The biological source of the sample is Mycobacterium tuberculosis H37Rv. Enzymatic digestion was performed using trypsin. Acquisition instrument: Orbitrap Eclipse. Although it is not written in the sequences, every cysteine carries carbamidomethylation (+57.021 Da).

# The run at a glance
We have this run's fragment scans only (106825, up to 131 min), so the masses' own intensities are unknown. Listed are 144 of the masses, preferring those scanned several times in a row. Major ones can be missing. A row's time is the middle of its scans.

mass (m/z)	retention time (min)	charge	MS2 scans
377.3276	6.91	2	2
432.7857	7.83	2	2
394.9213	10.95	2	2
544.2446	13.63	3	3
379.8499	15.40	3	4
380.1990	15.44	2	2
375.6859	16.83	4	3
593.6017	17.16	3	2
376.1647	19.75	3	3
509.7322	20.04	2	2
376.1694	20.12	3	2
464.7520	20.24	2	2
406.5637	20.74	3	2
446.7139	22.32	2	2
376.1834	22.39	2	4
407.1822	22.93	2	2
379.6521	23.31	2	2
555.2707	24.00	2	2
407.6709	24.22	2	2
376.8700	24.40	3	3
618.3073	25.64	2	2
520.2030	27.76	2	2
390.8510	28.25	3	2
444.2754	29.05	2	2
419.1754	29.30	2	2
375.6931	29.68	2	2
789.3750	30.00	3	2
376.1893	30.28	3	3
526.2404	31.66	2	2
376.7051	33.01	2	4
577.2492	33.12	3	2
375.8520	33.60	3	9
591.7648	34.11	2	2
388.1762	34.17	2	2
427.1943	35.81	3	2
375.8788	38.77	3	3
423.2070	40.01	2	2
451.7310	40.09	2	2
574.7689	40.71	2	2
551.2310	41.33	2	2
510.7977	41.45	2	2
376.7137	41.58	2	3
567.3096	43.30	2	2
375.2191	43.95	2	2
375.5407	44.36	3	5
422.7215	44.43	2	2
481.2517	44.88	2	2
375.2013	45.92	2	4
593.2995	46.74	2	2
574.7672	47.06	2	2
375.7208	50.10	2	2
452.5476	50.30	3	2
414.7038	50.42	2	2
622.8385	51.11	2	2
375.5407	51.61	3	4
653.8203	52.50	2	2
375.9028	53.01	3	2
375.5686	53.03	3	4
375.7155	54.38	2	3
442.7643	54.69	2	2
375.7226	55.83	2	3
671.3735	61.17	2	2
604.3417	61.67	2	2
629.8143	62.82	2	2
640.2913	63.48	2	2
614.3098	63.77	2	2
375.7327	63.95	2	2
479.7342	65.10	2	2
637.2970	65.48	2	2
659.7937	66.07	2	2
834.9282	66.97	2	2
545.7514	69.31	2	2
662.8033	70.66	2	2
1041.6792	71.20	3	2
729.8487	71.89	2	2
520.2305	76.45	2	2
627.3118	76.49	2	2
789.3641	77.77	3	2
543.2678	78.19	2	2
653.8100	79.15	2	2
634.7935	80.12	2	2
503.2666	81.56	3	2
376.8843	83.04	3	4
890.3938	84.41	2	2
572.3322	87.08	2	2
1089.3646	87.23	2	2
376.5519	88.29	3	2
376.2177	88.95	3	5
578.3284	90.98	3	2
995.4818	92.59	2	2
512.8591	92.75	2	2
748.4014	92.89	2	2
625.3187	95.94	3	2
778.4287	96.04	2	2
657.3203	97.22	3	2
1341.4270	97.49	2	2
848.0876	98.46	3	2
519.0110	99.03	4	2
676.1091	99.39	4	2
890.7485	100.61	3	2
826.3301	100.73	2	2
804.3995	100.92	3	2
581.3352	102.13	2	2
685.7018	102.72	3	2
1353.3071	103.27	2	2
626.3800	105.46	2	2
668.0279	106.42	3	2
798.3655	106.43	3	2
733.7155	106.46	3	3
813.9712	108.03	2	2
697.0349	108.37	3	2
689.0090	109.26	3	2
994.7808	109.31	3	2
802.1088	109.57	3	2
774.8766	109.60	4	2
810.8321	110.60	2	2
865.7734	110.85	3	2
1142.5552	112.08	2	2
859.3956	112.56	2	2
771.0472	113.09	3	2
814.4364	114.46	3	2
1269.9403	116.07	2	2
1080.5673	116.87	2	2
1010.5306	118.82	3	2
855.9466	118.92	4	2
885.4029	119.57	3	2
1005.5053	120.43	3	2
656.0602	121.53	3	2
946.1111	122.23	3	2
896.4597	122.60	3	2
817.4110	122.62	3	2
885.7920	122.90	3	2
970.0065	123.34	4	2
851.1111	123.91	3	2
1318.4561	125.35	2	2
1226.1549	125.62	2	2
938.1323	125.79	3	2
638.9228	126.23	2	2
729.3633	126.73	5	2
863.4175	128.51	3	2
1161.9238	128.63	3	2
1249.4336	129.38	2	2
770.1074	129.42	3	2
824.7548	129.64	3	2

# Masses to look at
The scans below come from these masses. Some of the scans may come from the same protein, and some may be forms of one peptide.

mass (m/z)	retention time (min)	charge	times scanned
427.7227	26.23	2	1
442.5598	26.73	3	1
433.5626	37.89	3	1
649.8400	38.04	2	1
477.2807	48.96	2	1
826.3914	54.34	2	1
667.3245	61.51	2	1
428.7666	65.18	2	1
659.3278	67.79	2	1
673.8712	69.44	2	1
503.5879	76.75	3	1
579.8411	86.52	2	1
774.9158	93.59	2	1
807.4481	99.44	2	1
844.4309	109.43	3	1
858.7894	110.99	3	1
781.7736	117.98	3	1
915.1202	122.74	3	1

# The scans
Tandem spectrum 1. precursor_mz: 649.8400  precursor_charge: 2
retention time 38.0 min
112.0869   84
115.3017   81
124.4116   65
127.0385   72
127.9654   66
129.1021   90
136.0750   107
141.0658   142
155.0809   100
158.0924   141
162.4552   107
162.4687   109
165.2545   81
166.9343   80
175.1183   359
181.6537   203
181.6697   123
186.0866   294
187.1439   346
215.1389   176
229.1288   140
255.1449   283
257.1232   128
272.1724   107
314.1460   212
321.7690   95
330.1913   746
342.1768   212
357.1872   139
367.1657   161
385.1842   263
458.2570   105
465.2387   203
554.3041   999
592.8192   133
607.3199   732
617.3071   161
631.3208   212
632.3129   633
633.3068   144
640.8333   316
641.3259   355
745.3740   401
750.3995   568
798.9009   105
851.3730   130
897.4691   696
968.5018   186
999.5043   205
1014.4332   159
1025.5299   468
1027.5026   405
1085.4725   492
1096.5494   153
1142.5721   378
Assigned peaks:
112.09 imm R-NH3
155.08 int PG
158.09 a(3)
175.12 y(1)
186.09 b(3)
229.13 a(4)
255.14 y(2)-NH3
257.12 b(4)
272.17 y(2)
314.15 b(5)
357.19 a(6)
367.17 b(6)-H2O
385.18 b(6)
554.30 y(6)
592.82 y(13)++
640.83 precursor-H2O++
641.33 precursor-NH3++
745.37 b(9)
750.40 y(8)-NH3
897.47 y(9)-NH3
968.50 y(10)-NH3
1025.53 y(11)-NH3
1027.50 b(13)
1096.55 y(12)-NH3
Candidates:
1. GGAAGAFGRPGGAPR, probability 99%
Source protein: Translation initiation factor IF-2 (infB, P9WKK1)

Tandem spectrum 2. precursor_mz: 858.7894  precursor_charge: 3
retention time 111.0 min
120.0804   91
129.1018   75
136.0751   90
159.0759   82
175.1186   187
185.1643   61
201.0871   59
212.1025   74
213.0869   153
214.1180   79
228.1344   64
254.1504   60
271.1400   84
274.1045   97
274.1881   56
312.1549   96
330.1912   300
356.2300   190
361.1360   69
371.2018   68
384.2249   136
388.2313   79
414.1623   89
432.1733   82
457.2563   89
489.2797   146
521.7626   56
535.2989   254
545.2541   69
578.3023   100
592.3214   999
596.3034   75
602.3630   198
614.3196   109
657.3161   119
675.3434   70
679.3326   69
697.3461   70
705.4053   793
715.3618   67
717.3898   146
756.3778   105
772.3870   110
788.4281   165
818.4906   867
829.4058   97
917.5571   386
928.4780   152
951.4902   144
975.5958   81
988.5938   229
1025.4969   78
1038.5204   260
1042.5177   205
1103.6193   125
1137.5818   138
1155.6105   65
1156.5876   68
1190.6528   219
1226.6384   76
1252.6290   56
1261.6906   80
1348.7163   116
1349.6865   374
Assigned peaks:
120.08 imm F
129.10 a(2)
159.08 int AS
175.12 y(1)
214.12 b(3)
228.13 int NL
271.14 b(4)
274.10 int ASD
274.19 y(2)
356.23 a(5)
361.14 int SASD
371.20 y(3)-NH3
384.22 b(5)
388.23 y(3)
535.30 y(4)
592.32 y(5)
596.30 b(7)-H2O
614.32 b(7)
697.35 b(8)-H2O
705.41 y(6)
715.36 b(8)
818.49 y(7)
829.41 b(9)
917.56 y(8)
928.48 b(10)
988.59 y(9)
1025.50 b(11)-NH3
1042.52 b(11)
1103.62 y(10)
1137.58 b(12)-H2O
1155.61 b(12)
1190.65 y(11)
1226.64 b(13)
1261.69 y(12)
1348.72 y(13)
Candidates:
1. GVGGITETNVNLASASDAVIIGFNVR, probability 99%
Source protein: Translation initiation factor IF-2 (infB, P9WKK1)
Likely interfering peptide: AEVEDLVLEEVPDVSYADIGGLSR (3+, m/z 859.10): b(2) 201.09, y(5) 489.28, y(6) 602.36, y(7) 717.39, b(7) 756.38, y(8) 788.43, y(9) 951.49, y(10) 1038.52

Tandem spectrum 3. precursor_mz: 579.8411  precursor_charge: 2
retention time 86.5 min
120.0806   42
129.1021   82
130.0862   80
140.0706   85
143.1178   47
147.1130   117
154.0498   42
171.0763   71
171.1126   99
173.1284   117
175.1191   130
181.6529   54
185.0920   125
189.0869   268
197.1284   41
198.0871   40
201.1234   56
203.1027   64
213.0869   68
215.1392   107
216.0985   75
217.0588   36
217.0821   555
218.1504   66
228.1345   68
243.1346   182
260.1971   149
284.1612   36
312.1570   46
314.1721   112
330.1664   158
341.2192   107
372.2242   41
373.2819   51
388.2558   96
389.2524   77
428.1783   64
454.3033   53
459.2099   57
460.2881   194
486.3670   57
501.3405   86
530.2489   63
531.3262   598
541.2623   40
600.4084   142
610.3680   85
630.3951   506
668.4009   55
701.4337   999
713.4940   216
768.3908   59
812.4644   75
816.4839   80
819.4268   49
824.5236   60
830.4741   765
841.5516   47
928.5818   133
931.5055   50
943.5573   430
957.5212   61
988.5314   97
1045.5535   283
Assigned peaks:
129.10 y(1)-H2O
130.09 y(1)-NH3
147.11 y(1)
203.10 a(2)
213.09 b(2)-H2O
260.20 y(2)
373.28 y(3)
428.18 b(4)-H2O
486.37 y(4)
541.26 b(5)-H2O
600.41 y(5)
713.49 y(6)
768.39 b(7)-H2O
824.52 y(7)-NH3
841.55 y(7)
928.58 y(8)
Candidates:
1. ETSQLNLILK, probability 90%
Source protein: Translation initiation factor IF-2 (infB, P9WKK1)
Likely interfering peptide: SELEAVAATLR (2+, m/z 580.32): y(1) 175.12, b(2) 217.08, b(3) 330.17, y(3) 389.25, b(4) 459.21, y(4) 460.29, b(5) 530.25, y(5) 531.33, y(6) 630.40, y(7) 701.43, y(8) 830.47, y(9) 943.56

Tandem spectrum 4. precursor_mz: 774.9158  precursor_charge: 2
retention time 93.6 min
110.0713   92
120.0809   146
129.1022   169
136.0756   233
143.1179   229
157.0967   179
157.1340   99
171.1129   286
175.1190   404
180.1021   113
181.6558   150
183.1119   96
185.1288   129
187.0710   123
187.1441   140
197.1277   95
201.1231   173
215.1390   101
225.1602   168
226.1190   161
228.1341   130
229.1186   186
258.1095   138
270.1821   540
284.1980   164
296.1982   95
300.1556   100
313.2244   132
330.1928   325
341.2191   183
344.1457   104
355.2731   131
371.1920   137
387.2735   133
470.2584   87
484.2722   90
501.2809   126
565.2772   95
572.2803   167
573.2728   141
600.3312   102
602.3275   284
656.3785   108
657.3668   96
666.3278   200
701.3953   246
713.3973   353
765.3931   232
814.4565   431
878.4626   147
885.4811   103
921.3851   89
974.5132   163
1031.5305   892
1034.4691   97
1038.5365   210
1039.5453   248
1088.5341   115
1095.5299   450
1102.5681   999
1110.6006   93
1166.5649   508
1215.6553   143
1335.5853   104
Assigned peaks:
129.10 a(2)
157.10 b(2)
175.12 y(1)
270.18 b(3)
284.20 int GLI
501.28 y(5)-CH4SO
565.28 y(5)
602.33 y(6)-CH4SO
666.33 y(6)
701.40 y(7)-CH4SO
765.39 y(7)
974.51 y(9)-CH4SO
1031.53 y(10)-CH4SO
1095.53 y(10)
1102.57 y(11)-CH4SO
1110.60 b(12)-H2O
1166.56 y(11)
1215.66 y(12)-CH4SO
Candidates:
1. VGLIAGCLVTSGVM(ox)R, probability 99%
Source protein: Translation initiation factor IF-2 (infB, P9WKK1)
Likely interfering peptide: VAVEALYDAADDDSATGGPDLVR (3+, m/z 774.04): b(2) 171.11, y(3) 387.27, b(5) 470.26, y(7) 713.40, y(9) 885.48

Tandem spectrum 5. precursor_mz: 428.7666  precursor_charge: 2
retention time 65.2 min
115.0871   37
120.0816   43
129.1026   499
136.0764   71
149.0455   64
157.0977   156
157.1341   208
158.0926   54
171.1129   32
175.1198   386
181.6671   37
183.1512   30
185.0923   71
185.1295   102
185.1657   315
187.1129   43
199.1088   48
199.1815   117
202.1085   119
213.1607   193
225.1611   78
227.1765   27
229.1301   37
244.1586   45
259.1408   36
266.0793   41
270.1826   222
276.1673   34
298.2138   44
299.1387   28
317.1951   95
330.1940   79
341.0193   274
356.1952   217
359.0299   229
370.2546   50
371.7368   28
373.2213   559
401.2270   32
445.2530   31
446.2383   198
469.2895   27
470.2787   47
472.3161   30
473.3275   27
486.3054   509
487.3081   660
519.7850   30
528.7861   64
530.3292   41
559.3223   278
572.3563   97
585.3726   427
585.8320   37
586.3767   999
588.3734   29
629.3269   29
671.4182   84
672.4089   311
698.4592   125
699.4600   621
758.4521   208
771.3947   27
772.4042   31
Assigned peaks:
157.13 a(2)
158.09 y(1)-NH3
175.12 y(1)
185.13 b(2)
229.13 y(2)-NH3
298.21 b(3)
317.20 y(3)
446.24 y(4)
559.32 y(5)
672.41 y(6)
Candidates:
1. ALLLEAAR, probability 98%
Source protein: Possible transcriptional regulatory protein (Probably TetR-family) (Rv3055, P95103)
Likely interfering peptide: GVIVIPTR (2+, m/z 427.78): b(2) 157.10, b(3) 270.18, y(2) 276.17, y(3) 373.22, y(4) 486.31, y(5) 585.37, y(6) 698.46

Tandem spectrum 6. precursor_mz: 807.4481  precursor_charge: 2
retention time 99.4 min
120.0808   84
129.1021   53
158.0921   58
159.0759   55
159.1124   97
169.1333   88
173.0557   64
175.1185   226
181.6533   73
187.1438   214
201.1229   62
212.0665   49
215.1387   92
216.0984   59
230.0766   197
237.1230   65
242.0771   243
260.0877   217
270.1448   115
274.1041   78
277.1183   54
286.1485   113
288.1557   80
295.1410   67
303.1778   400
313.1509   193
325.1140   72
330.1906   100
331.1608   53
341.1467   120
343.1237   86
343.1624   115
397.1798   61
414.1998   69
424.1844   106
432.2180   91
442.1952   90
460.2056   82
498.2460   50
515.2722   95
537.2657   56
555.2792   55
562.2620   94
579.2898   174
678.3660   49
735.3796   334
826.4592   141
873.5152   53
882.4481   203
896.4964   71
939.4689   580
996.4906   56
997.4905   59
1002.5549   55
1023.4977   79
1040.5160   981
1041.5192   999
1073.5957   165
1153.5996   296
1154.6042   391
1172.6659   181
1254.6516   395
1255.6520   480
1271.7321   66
Assigned peaks:
158.09 y(1)-NH3
175.12 y(1)
212.07 b(2)-H2O
230.08 b(2)
343.16 b(3)
873.52 y(8)
1002.55 y(9)
1073.60 y(10)
1172.67 y(11)
1271.73 y(12)
Candidates:
1. DNIVVAENLSIASLR, probability 90%
Source protein: Translation initiation factor IF-2 (infB, P9WKK1)
Likely interfering peptide: GDSVTITGFGVFEQR (2+, m/z 806.90): b(2) 173.06, b(3) 260.09, y(2) 303.18, y(3) 432.22, b(5) 460.21, y(4) 579.29, y(6) 735.38, y(7) 882.45, y(8) 939.47, y(9) 1040.52, y(10) 1153.60, y(11) 1254.65

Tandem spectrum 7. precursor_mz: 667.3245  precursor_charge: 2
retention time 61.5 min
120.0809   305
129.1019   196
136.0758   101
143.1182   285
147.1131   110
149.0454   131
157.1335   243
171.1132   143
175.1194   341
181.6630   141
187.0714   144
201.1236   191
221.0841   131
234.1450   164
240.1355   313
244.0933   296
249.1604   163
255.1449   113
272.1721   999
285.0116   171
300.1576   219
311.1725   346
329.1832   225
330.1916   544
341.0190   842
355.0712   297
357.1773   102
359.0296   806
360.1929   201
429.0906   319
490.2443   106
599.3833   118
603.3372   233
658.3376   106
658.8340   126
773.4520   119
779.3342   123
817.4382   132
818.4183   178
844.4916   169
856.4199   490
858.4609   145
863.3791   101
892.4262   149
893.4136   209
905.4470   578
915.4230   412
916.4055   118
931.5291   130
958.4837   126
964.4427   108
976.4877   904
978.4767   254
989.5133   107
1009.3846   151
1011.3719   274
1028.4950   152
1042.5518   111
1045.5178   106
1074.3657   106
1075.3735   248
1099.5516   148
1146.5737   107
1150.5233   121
Assigned peaks:
129.10 y(1)-H2O
147.11 y(1)
157.13 a(2)
300.16 b(3)
779.33 y(8)
892.43 y(9)
Candidates:
1. ALDAAIDM(ox)AAGNGK, probability 90%
Source protein: Translation initiation factor IF-2 (infB, P9WKK1)

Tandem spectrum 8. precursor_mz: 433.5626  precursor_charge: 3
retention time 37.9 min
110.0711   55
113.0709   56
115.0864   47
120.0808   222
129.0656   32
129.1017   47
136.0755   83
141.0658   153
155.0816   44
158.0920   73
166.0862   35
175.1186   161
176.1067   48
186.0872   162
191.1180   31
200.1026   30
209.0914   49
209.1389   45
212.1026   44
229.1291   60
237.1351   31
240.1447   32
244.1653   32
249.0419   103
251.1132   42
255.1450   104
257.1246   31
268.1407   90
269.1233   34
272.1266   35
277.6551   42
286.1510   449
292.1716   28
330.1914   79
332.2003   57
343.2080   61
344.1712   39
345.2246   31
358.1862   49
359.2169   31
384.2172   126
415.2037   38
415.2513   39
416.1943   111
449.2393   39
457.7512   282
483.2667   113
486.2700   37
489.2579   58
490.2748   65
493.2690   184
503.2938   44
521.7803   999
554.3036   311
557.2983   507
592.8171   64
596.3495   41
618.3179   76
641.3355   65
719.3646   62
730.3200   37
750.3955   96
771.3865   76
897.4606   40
Same neutral mass as scan 1, at another charge and at about the same time. Shared peaks include scan 1's b(3), b(4), y(1), y(6) and y(13)++.
Assigned peaks:
120.08 imm F
129.07 int GA
155.08 int PG
158.09 a(3)
175.12 y(1)
186.09 b(3)
200.10 int GAA
212.10 int PGG
229.13 y(5)++
255.15 y(2)-NH3
257.12 b(4)
277.66 y(6)++
343.21 y(3)
384.22 y(8)++
449.24 y(9)-NH3++
457.75 y(9)++
493.27 y(10)++
521.78 y(11)++
554.30 y(6)
557.30 y(12)++
592.82 y(13)++
750.40 y(8)-NH3
897.46 y(9)-NH3
Candidates:
1. GGAAGAFGRPGGAPR, probability 99%
Source protein: Translation initiation factor IF-2 (infB, P9WKK1)

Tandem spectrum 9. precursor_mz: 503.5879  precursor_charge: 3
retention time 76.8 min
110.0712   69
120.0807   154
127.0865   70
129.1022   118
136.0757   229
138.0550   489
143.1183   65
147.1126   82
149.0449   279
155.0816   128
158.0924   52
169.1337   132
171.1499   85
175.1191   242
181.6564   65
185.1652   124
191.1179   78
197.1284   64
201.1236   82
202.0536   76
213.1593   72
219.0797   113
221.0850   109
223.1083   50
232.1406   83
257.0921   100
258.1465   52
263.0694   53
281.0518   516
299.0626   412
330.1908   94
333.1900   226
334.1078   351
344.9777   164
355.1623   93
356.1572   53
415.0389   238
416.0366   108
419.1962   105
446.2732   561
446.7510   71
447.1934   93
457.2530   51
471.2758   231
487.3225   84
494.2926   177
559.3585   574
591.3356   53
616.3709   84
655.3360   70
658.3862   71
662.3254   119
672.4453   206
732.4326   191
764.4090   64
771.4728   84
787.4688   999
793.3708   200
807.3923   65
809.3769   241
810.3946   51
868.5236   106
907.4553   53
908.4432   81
Assigned peaks:
129.10 y(1)-H2O
136.08 imm Y
147.11 y(1)
258.15 y(2)-NH3
487.32 y(4)
616.37 y(5)
Candidates:
1. EGDVIESYELVQK, probability 90%
Source protein: Translation initiation factor IF-2 (infB, P9WKK1)
Likely interfering peptide: AM(ox)DLILTGR (2+, m/z 503.27): y(1) 175.12, b(2) 219.08, y(2) 232.14, y(3) 333.19, b(3) 334.11, y(4) 446.27, b(4) 447.19, y(5) 559.36, y(6) 672.45, y(7) 787.47

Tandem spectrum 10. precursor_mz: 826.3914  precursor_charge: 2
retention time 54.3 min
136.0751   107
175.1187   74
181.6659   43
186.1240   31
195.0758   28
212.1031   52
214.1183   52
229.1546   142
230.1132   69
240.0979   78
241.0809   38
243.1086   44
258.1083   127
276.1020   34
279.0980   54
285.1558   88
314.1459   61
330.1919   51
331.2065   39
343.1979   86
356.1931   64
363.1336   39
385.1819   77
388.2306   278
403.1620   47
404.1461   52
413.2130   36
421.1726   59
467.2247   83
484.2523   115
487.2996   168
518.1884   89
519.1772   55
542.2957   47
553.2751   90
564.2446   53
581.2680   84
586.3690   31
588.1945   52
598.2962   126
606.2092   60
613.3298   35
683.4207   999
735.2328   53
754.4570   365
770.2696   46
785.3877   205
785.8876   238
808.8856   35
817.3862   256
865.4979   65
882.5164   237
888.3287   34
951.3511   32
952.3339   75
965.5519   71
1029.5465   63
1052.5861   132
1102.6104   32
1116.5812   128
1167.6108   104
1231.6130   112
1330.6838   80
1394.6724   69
Assigned peaks:
136.08 imm Y
175.12 y(1)
214.12 int VGG
230.11 a(2)
240.10 b(2)-H2O
241.08 b(2)-NH3
258.11 b(2)
276.10 int M(ox)Q
279.10 int YD
331.21 y(3)
363.13 int SM(ox)Q
388.23 y(4)
403.16 b(3)-H2O
404.15 b(3)-NH3
421.17 b(3)
487.30 y(5)
518.19 b(4)-H2O
519.18 b(4)-NH3
586.37 y(6)
606.21 b(5)-NH3
683.42 y(7)
754.46 y(8)
770.27 b(6)
817.39 precursor-H2O++
865.50 y(9)-NH3
882.52 y(9)
951.35 b(8)-H2O
952.33 b(8)-NH3
965.55 y(10)-CH4SO
1029.55 y(10)
1052.59 y(11)-CH4SO
1116.58 y(11)
1167.61 y(12)-CH4SO
1231.61 y(12)
1330.68 y(13)-CH4SO
1394.67 y(13)
Candidates:
1. QEYDSM(ox)QAPVVGGVR, probability 99%
Source protein: Translation initiation factor IF-2 (infB, P9WKK1)

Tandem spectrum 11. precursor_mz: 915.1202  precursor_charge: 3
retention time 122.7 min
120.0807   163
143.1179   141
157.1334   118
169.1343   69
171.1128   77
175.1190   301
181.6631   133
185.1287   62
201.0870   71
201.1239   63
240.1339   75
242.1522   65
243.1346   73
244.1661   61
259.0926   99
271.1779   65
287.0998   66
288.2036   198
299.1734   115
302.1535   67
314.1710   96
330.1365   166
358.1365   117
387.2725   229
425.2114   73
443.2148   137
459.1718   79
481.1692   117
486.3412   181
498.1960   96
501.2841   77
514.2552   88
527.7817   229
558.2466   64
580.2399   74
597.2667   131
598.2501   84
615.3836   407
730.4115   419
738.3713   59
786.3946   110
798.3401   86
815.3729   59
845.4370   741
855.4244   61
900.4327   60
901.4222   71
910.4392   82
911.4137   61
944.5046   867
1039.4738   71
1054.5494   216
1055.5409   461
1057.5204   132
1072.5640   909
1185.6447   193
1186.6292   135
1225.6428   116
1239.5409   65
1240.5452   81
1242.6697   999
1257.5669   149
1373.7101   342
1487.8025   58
Assigned peaks:
143.12 int GI-CO
157.13 int AL-CO
171.11 int GI
175.12 y(1)
185.13 int AL
201.09 int EA
201.12 int TV
242.15 int IQ
243.13 int LE
259.09 int EE
271.18 y(2)-NH3
287.10 b(3)
288.20 y(2)
299.17 int GIQ
302.15 int LMG
314.17 int EAL
358.14 b(4)
387.27 y(3)
443.21 int EALE
459.17 int VDDE
486.34 y(4)
498.20 b(6)-H2O
527.78 y(9)-H2O++
597.27 b(7)-H2O
598.25 b(7)-NH3
615.38 y(5)
730.41 y(6)
845.44 y(7)
911.41 b(10)-NH3
944.50 y(8)
1039.47 b(11)-H2O
1054.55 y(9)-H2O
1055.54 y(9)-NH3
1072.56 y(9)
1185.64 y(10)
1225.64 y(11)-NH3
1239.54 b(13)-H2O
1240.55 b(13)-NH3
1242.67 y(11)
1257.57 b(13)
1373.71 y(12)
Candidates:
1. GDNAGTVEALEEALMGIQVDDEVVLR, probability 99%
Source protein: Translation initiation factor IF-2 (infB, P9WKK1)

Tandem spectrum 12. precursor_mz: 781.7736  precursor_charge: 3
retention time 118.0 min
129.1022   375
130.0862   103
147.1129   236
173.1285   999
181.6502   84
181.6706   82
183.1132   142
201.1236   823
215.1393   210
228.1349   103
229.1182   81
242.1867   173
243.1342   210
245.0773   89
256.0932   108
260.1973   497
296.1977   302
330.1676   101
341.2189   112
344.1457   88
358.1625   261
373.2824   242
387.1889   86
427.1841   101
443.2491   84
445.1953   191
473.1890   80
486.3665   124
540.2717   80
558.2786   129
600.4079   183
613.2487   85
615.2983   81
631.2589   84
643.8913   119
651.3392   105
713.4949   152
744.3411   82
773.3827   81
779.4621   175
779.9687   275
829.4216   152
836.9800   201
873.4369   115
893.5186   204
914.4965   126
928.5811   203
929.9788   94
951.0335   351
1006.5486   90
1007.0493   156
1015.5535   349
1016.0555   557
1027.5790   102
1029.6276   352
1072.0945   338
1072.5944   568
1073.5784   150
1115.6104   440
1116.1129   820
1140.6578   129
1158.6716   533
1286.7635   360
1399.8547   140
Relative to scan 3, the neutral mass is about 1184.63 Da heavier. Recurring here: that scan's y(1), y(2), y(3), y(4), y(5), y(6) and y(8).
Assigned peaks:
129.10 y(1)-H2O
130.09 y(1)-NH3
147.11 y(1)
173.13 a(2)
183.11 b(2)-H2O
201.12 b(2)
215.14 int LE-CO
228.13 int LN
229.12 int DL
242.19 y(2)-H2O
243.13 int LE
245.08 int ED
260.20 y(2)
296.20 b(3)-H2O
330.17 int SLE
341.22 int LNL
344.15 int DLD
358.16 int LED
373.28 y(3)
387.19 int LDSA
443.25 b(4)
445.20 int SLED
473.19 int EDLD
486.37 y(4)
540.27 b(5)-H2O
558.28 b(5)
600.41 y(5)
643.89 y(11)++
713.49 y(6)
779.46 y(14)++
779.97 y(14)++ isotope
836.98 y(15)++
893.52 y(16)++
928.58 y(8)
951.03 y(17)++
1006.55 y(18)-H2O++
1007.05 y(18)-NH3++
1015.55 y(18)++
1016.06 y(18)++ isotope
1029.63 y(9)
1072.09 y(19)++
1072.59 y(19)++ isotope
1115.61 y(20)++
1116.11 y(20)++ isotope
1140.66 y(10)-H2O
1158.67 y(10)
1286.76 y(11)
1399.85 y(12)
Candidates:
1. ISLEDLDSALKETSQLNLILK, probability 99%
Source protein: Translation initiation factor IF-2 (infB, P9WKK1)

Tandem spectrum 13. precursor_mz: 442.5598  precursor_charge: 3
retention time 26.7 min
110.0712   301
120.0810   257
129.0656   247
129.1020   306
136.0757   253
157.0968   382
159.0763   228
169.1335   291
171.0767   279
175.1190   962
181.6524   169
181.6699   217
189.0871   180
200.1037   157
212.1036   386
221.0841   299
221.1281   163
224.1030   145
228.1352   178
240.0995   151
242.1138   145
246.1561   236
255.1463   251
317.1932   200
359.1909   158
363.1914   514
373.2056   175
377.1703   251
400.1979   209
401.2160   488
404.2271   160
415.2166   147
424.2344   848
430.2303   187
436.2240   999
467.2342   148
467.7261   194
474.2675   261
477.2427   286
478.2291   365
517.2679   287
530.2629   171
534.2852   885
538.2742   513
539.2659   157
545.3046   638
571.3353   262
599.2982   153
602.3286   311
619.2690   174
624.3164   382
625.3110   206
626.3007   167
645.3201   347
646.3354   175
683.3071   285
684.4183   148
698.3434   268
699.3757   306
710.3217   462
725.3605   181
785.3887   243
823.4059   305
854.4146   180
Assigned peaks:
175.12 y(1)
240.10 b(2)-H2O
246.16 y(2)
317.19 y(3)
436.22 y(8)++
477.24 y(9)-NH3++
534.29 y(10)++
854.41 y(8)-NH3
Candidates:
1. QEPVPERGDAAR isolated at M+1, probability 85%
Source protein: Possible transcriptional regulatory protein (Probably TetR-family) (Rv3055, P95103)

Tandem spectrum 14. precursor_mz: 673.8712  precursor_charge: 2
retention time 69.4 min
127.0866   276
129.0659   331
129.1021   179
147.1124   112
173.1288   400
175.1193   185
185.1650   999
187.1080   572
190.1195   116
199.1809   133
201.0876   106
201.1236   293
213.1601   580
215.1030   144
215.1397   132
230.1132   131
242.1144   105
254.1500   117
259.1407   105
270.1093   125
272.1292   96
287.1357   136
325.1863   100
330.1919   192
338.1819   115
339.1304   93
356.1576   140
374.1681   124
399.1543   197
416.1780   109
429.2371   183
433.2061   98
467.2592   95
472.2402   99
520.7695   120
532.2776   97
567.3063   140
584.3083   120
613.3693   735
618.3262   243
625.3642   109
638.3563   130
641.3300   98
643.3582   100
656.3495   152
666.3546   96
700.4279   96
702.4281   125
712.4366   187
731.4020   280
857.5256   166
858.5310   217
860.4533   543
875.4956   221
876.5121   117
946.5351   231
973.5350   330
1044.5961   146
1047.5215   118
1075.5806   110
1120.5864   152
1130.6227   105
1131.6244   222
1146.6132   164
Assigned peaks:
129.10 y(1)-H2O
147.11 y(1)
173.13 a(2)
201.12 b(2)
254.15 b(3)-H2O
325.19 int PGVA
467.26 int PGVAAA
472.24 b(5)
613.37 y(7)
712.44 y(8)
875.50 y(9)
946.54 y(10)
1075.58 y(11)
1146.61 y(12)
Candidates:
1. SIAEAYVPGVAAAK, probability 99%
Source protein: Uncharacterized protein Rv2297 (Rv2297, P9WLD9)

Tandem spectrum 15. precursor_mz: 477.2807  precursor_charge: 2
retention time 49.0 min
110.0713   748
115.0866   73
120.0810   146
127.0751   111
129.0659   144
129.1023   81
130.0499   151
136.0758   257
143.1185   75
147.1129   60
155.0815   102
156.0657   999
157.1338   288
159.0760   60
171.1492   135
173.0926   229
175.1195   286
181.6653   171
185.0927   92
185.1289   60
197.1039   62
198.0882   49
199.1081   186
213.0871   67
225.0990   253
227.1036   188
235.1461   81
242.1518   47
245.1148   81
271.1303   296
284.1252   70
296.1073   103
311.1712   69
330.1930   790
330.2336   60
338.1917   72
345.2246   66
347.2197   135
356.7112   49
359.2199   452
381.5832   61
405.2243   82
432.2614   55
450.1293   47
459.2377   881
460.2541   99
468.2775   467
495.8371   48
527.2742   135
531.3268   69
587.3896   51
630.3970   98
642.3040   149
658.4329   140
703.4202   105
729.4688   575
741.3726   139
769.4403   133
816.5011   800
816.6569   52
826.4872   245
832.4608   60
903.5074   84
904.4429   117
Assigned peaks:
110.07 imm H
175.12 y(1)
197.10 a(2)
225.10 b(2)
468.28 precursor-H2O++
587.39 y(5)
658.43 y(6)
729.47 y(7)
816.50 y(8)
Candidates:
1. HSAALSVLR, probability 99%
Source protein: Possible transcriptional regulatory protein (Probably TetR-family) (Rv3055, P95103)

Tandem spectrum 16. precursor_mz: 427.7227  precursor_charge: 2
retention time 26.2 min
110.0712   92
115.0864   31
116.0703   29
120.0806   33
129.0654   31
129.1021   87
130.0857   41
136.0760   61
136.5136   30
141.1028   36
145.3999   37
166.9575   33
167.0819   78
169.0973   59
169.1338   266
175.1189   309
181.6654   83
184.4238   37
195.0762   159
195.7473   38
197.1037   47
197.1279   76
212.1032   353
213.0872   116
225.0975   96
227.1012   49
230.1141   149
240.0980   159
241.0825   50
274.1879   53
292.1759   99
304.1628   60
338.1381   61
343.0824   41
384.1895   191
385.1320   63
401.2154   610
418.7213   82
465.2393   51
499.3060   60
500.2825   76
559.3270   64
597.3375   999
Assigned peaks:
169.13 int PV-CO
175.12 y(1)
197.13 int PV
227.10 int EP
230.11 a(2)
240.10 b(2)-H2O
241.08 b(2)-NH3
304.16 y(2)
338.14 b(3)-NH3
384.19 y(3)-NH3
401.22 y(3)
418.72 precursor-H2O++
500.28 y(4)
597.34 y(5)
Candidates:
1. QEPVPER, probability 99%
Source protein: Possible transcriptional regulatory protein (Probably TetR-family) (Rv3055, P95103)

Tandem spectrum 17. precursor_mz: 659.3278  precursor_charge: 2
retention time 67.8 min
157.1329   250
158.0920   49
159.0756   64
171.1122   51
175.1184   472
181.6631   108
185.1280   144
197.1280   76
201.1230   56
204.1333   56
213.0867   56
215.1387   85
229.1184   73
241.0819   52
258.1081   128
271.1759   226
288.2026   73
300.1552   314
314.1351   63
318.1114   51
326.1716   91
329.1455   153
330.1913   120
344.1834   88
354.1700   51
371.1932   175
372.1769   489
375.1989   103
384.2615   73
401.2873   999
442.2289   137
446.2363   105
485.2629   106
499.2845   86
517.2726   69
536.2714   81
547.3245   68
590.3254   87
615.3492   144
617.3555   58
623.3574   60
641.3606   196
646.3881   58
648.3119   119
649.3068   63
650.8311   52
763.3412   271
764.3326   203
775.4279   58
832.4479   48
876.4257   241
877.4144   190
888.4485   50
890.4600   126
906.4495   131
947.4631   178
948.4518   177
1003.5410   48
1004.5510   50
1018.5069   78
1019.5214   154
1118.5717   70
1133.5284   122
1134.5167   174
Compared with scan 7, the neutral mass is about 15.99 Da lighter. Shared peaks include scan 7's b(3). Moved by the same mass: that scan's y(8) to 763.34, y(9) to 876.43.
Assigned peaks:
157.13 a(2)
185.13 b(2)
204.13 y(2)
258.11 int DAA
300.16 b(3)
318.11 int DMA
371.19 b(4)
375.20 y(4)
442.23 b(5)
446.24 y(5)
517.27 y(6)
648.31 y(7)
763.34 y(8)
876.43 y(9)
947.46 y(10)
1018.51 y(11)
1133.53 y(12)
Candidates:
1. ALDAAIDMAAGNGK, probability 99%
Source protein: Translation initiation factor IF-2 (infB, P9WKK1)
Likely interfering peptide: TPDIDEVGITTR (2+, m/z 658.84): y(1) 175.12, b(3) 314.14, y(5) 547.32, y(6) 646.39, y(7) 775.43, y(8) 890.46, y(9) 1003.54, y(10) 1118.57

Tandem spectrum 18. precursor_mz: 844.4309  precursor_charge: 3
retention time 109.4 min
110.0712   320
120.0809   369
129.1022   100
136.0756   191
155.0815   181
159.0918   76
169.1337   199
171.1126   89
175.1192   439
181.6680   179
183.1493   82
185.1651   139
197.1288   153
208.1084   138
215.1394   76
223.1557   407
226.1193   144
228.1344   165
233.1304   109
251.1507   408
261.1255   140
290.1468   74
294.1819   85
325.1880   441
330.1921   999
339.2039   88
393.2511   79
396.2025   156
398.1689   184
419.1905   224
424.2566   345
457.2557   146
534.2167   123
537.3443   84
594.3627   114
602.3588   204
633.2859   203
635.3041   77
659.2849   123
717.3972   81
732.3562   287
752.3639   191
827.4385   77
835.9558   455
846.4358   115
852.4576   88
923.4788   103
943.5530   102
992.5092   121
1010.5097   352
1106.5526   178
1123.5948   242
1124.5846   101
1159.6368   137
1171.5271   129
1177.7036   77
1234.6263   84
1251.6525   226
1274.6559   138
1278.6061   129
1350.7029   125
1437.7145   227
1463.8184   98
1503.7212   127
Assigned peaks:
120.08 imm F
169.13 a(2)
175.12 y(1)
197.13 b(2)
226.12 int PGA
290.15 y(2)
325.19 b(3)
398.17 int PGAGD
419.19 y(3)
424.26 b(4)
534.22 y(4)
537.34 b(5)
594.36 b(6)
633.29 y(5)
732.36 y(6)
752.36 y(14)++
992.51 y(8)
1106.55 y(9)
1278.61 y(11)
1503.72 y(14)
Candidates:
1. PVQVIGFTSVPGAGDNFLVVDEDR, probability 99%
Source protein: Translation initiation factor IF-2 (infB, P9WKK1)

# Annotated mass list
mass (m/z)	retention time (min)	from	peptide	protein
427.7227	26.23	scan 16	QEPVPER	Possible transcriptional regulatory protein (Probably TetR-family) (P95103)
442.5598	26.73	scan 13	QEPVPERGDAAR isolated at M+1	Possible transcriptional regulatory protein (Probably TetR-family) (P95103)
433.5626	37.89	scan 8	GGAAGAFGRPGGAPR	infB
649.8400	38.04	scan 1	GGAAGAFGRPGGAPR	infB
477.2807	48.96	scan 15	HSAALSVLR	Possible transcriptional regulatory protein (Probably TetR-family) (P95103)
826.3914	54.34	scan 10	QEYDSM(ox)QAPVVGGVR	infB
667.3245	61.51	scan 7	ALDAAIDM(ox)AAGNGK	infB
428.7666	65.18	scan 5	ALLLEAAR	Possible transcriptional regulatory protein (Probably TetR-family) (P95103)
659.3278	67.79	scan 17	ALDAAIDMAAGNGK	infB
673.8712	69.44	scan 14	SIAEAYVPGVAAAK	Rv2297
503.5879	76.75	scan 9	EGDVIESYELVQK	infB
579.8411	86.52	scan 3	ETSQLNLILK	infB
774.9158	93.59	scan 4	VGLIAGCLVTSGVM(ox)R	infB
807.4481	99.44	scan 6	DNIVVAENLSIASLR	infB
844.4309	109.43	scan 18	PVQVIGFTSVPGAGDNFLVVDEDR	infB
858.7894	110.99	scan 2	GVGGITETNVNLASASDAVIIGFNVR	infB
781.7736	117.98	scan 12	ISLEDLDSALKETSQLNLILK	infB
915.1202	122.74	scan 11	GDNAGTVEALEEALMGIQVDDEVVLR	infB

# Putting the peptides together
- Scans 1, 2, 3, 4, 6, 7, 8, 9, 10, 11, 12, 17 and 18: 11 peptides of Translation initiation factor IF-2 (infB, P9WKK1). These scans cover residues 78-91, 261-275, 286-300, 637-660, 685-731, 736-761, 821-835, 845-859 and 885-897 of its 900 residues.
- Scans 5, 13, 15 and 16: 4 peptides of Possible transcriptional regulatory protein (Probably TetR-family) (Rv3055, P95103). These scans cover residues 16-27, 30-37 and 136-144 of its 204 residues.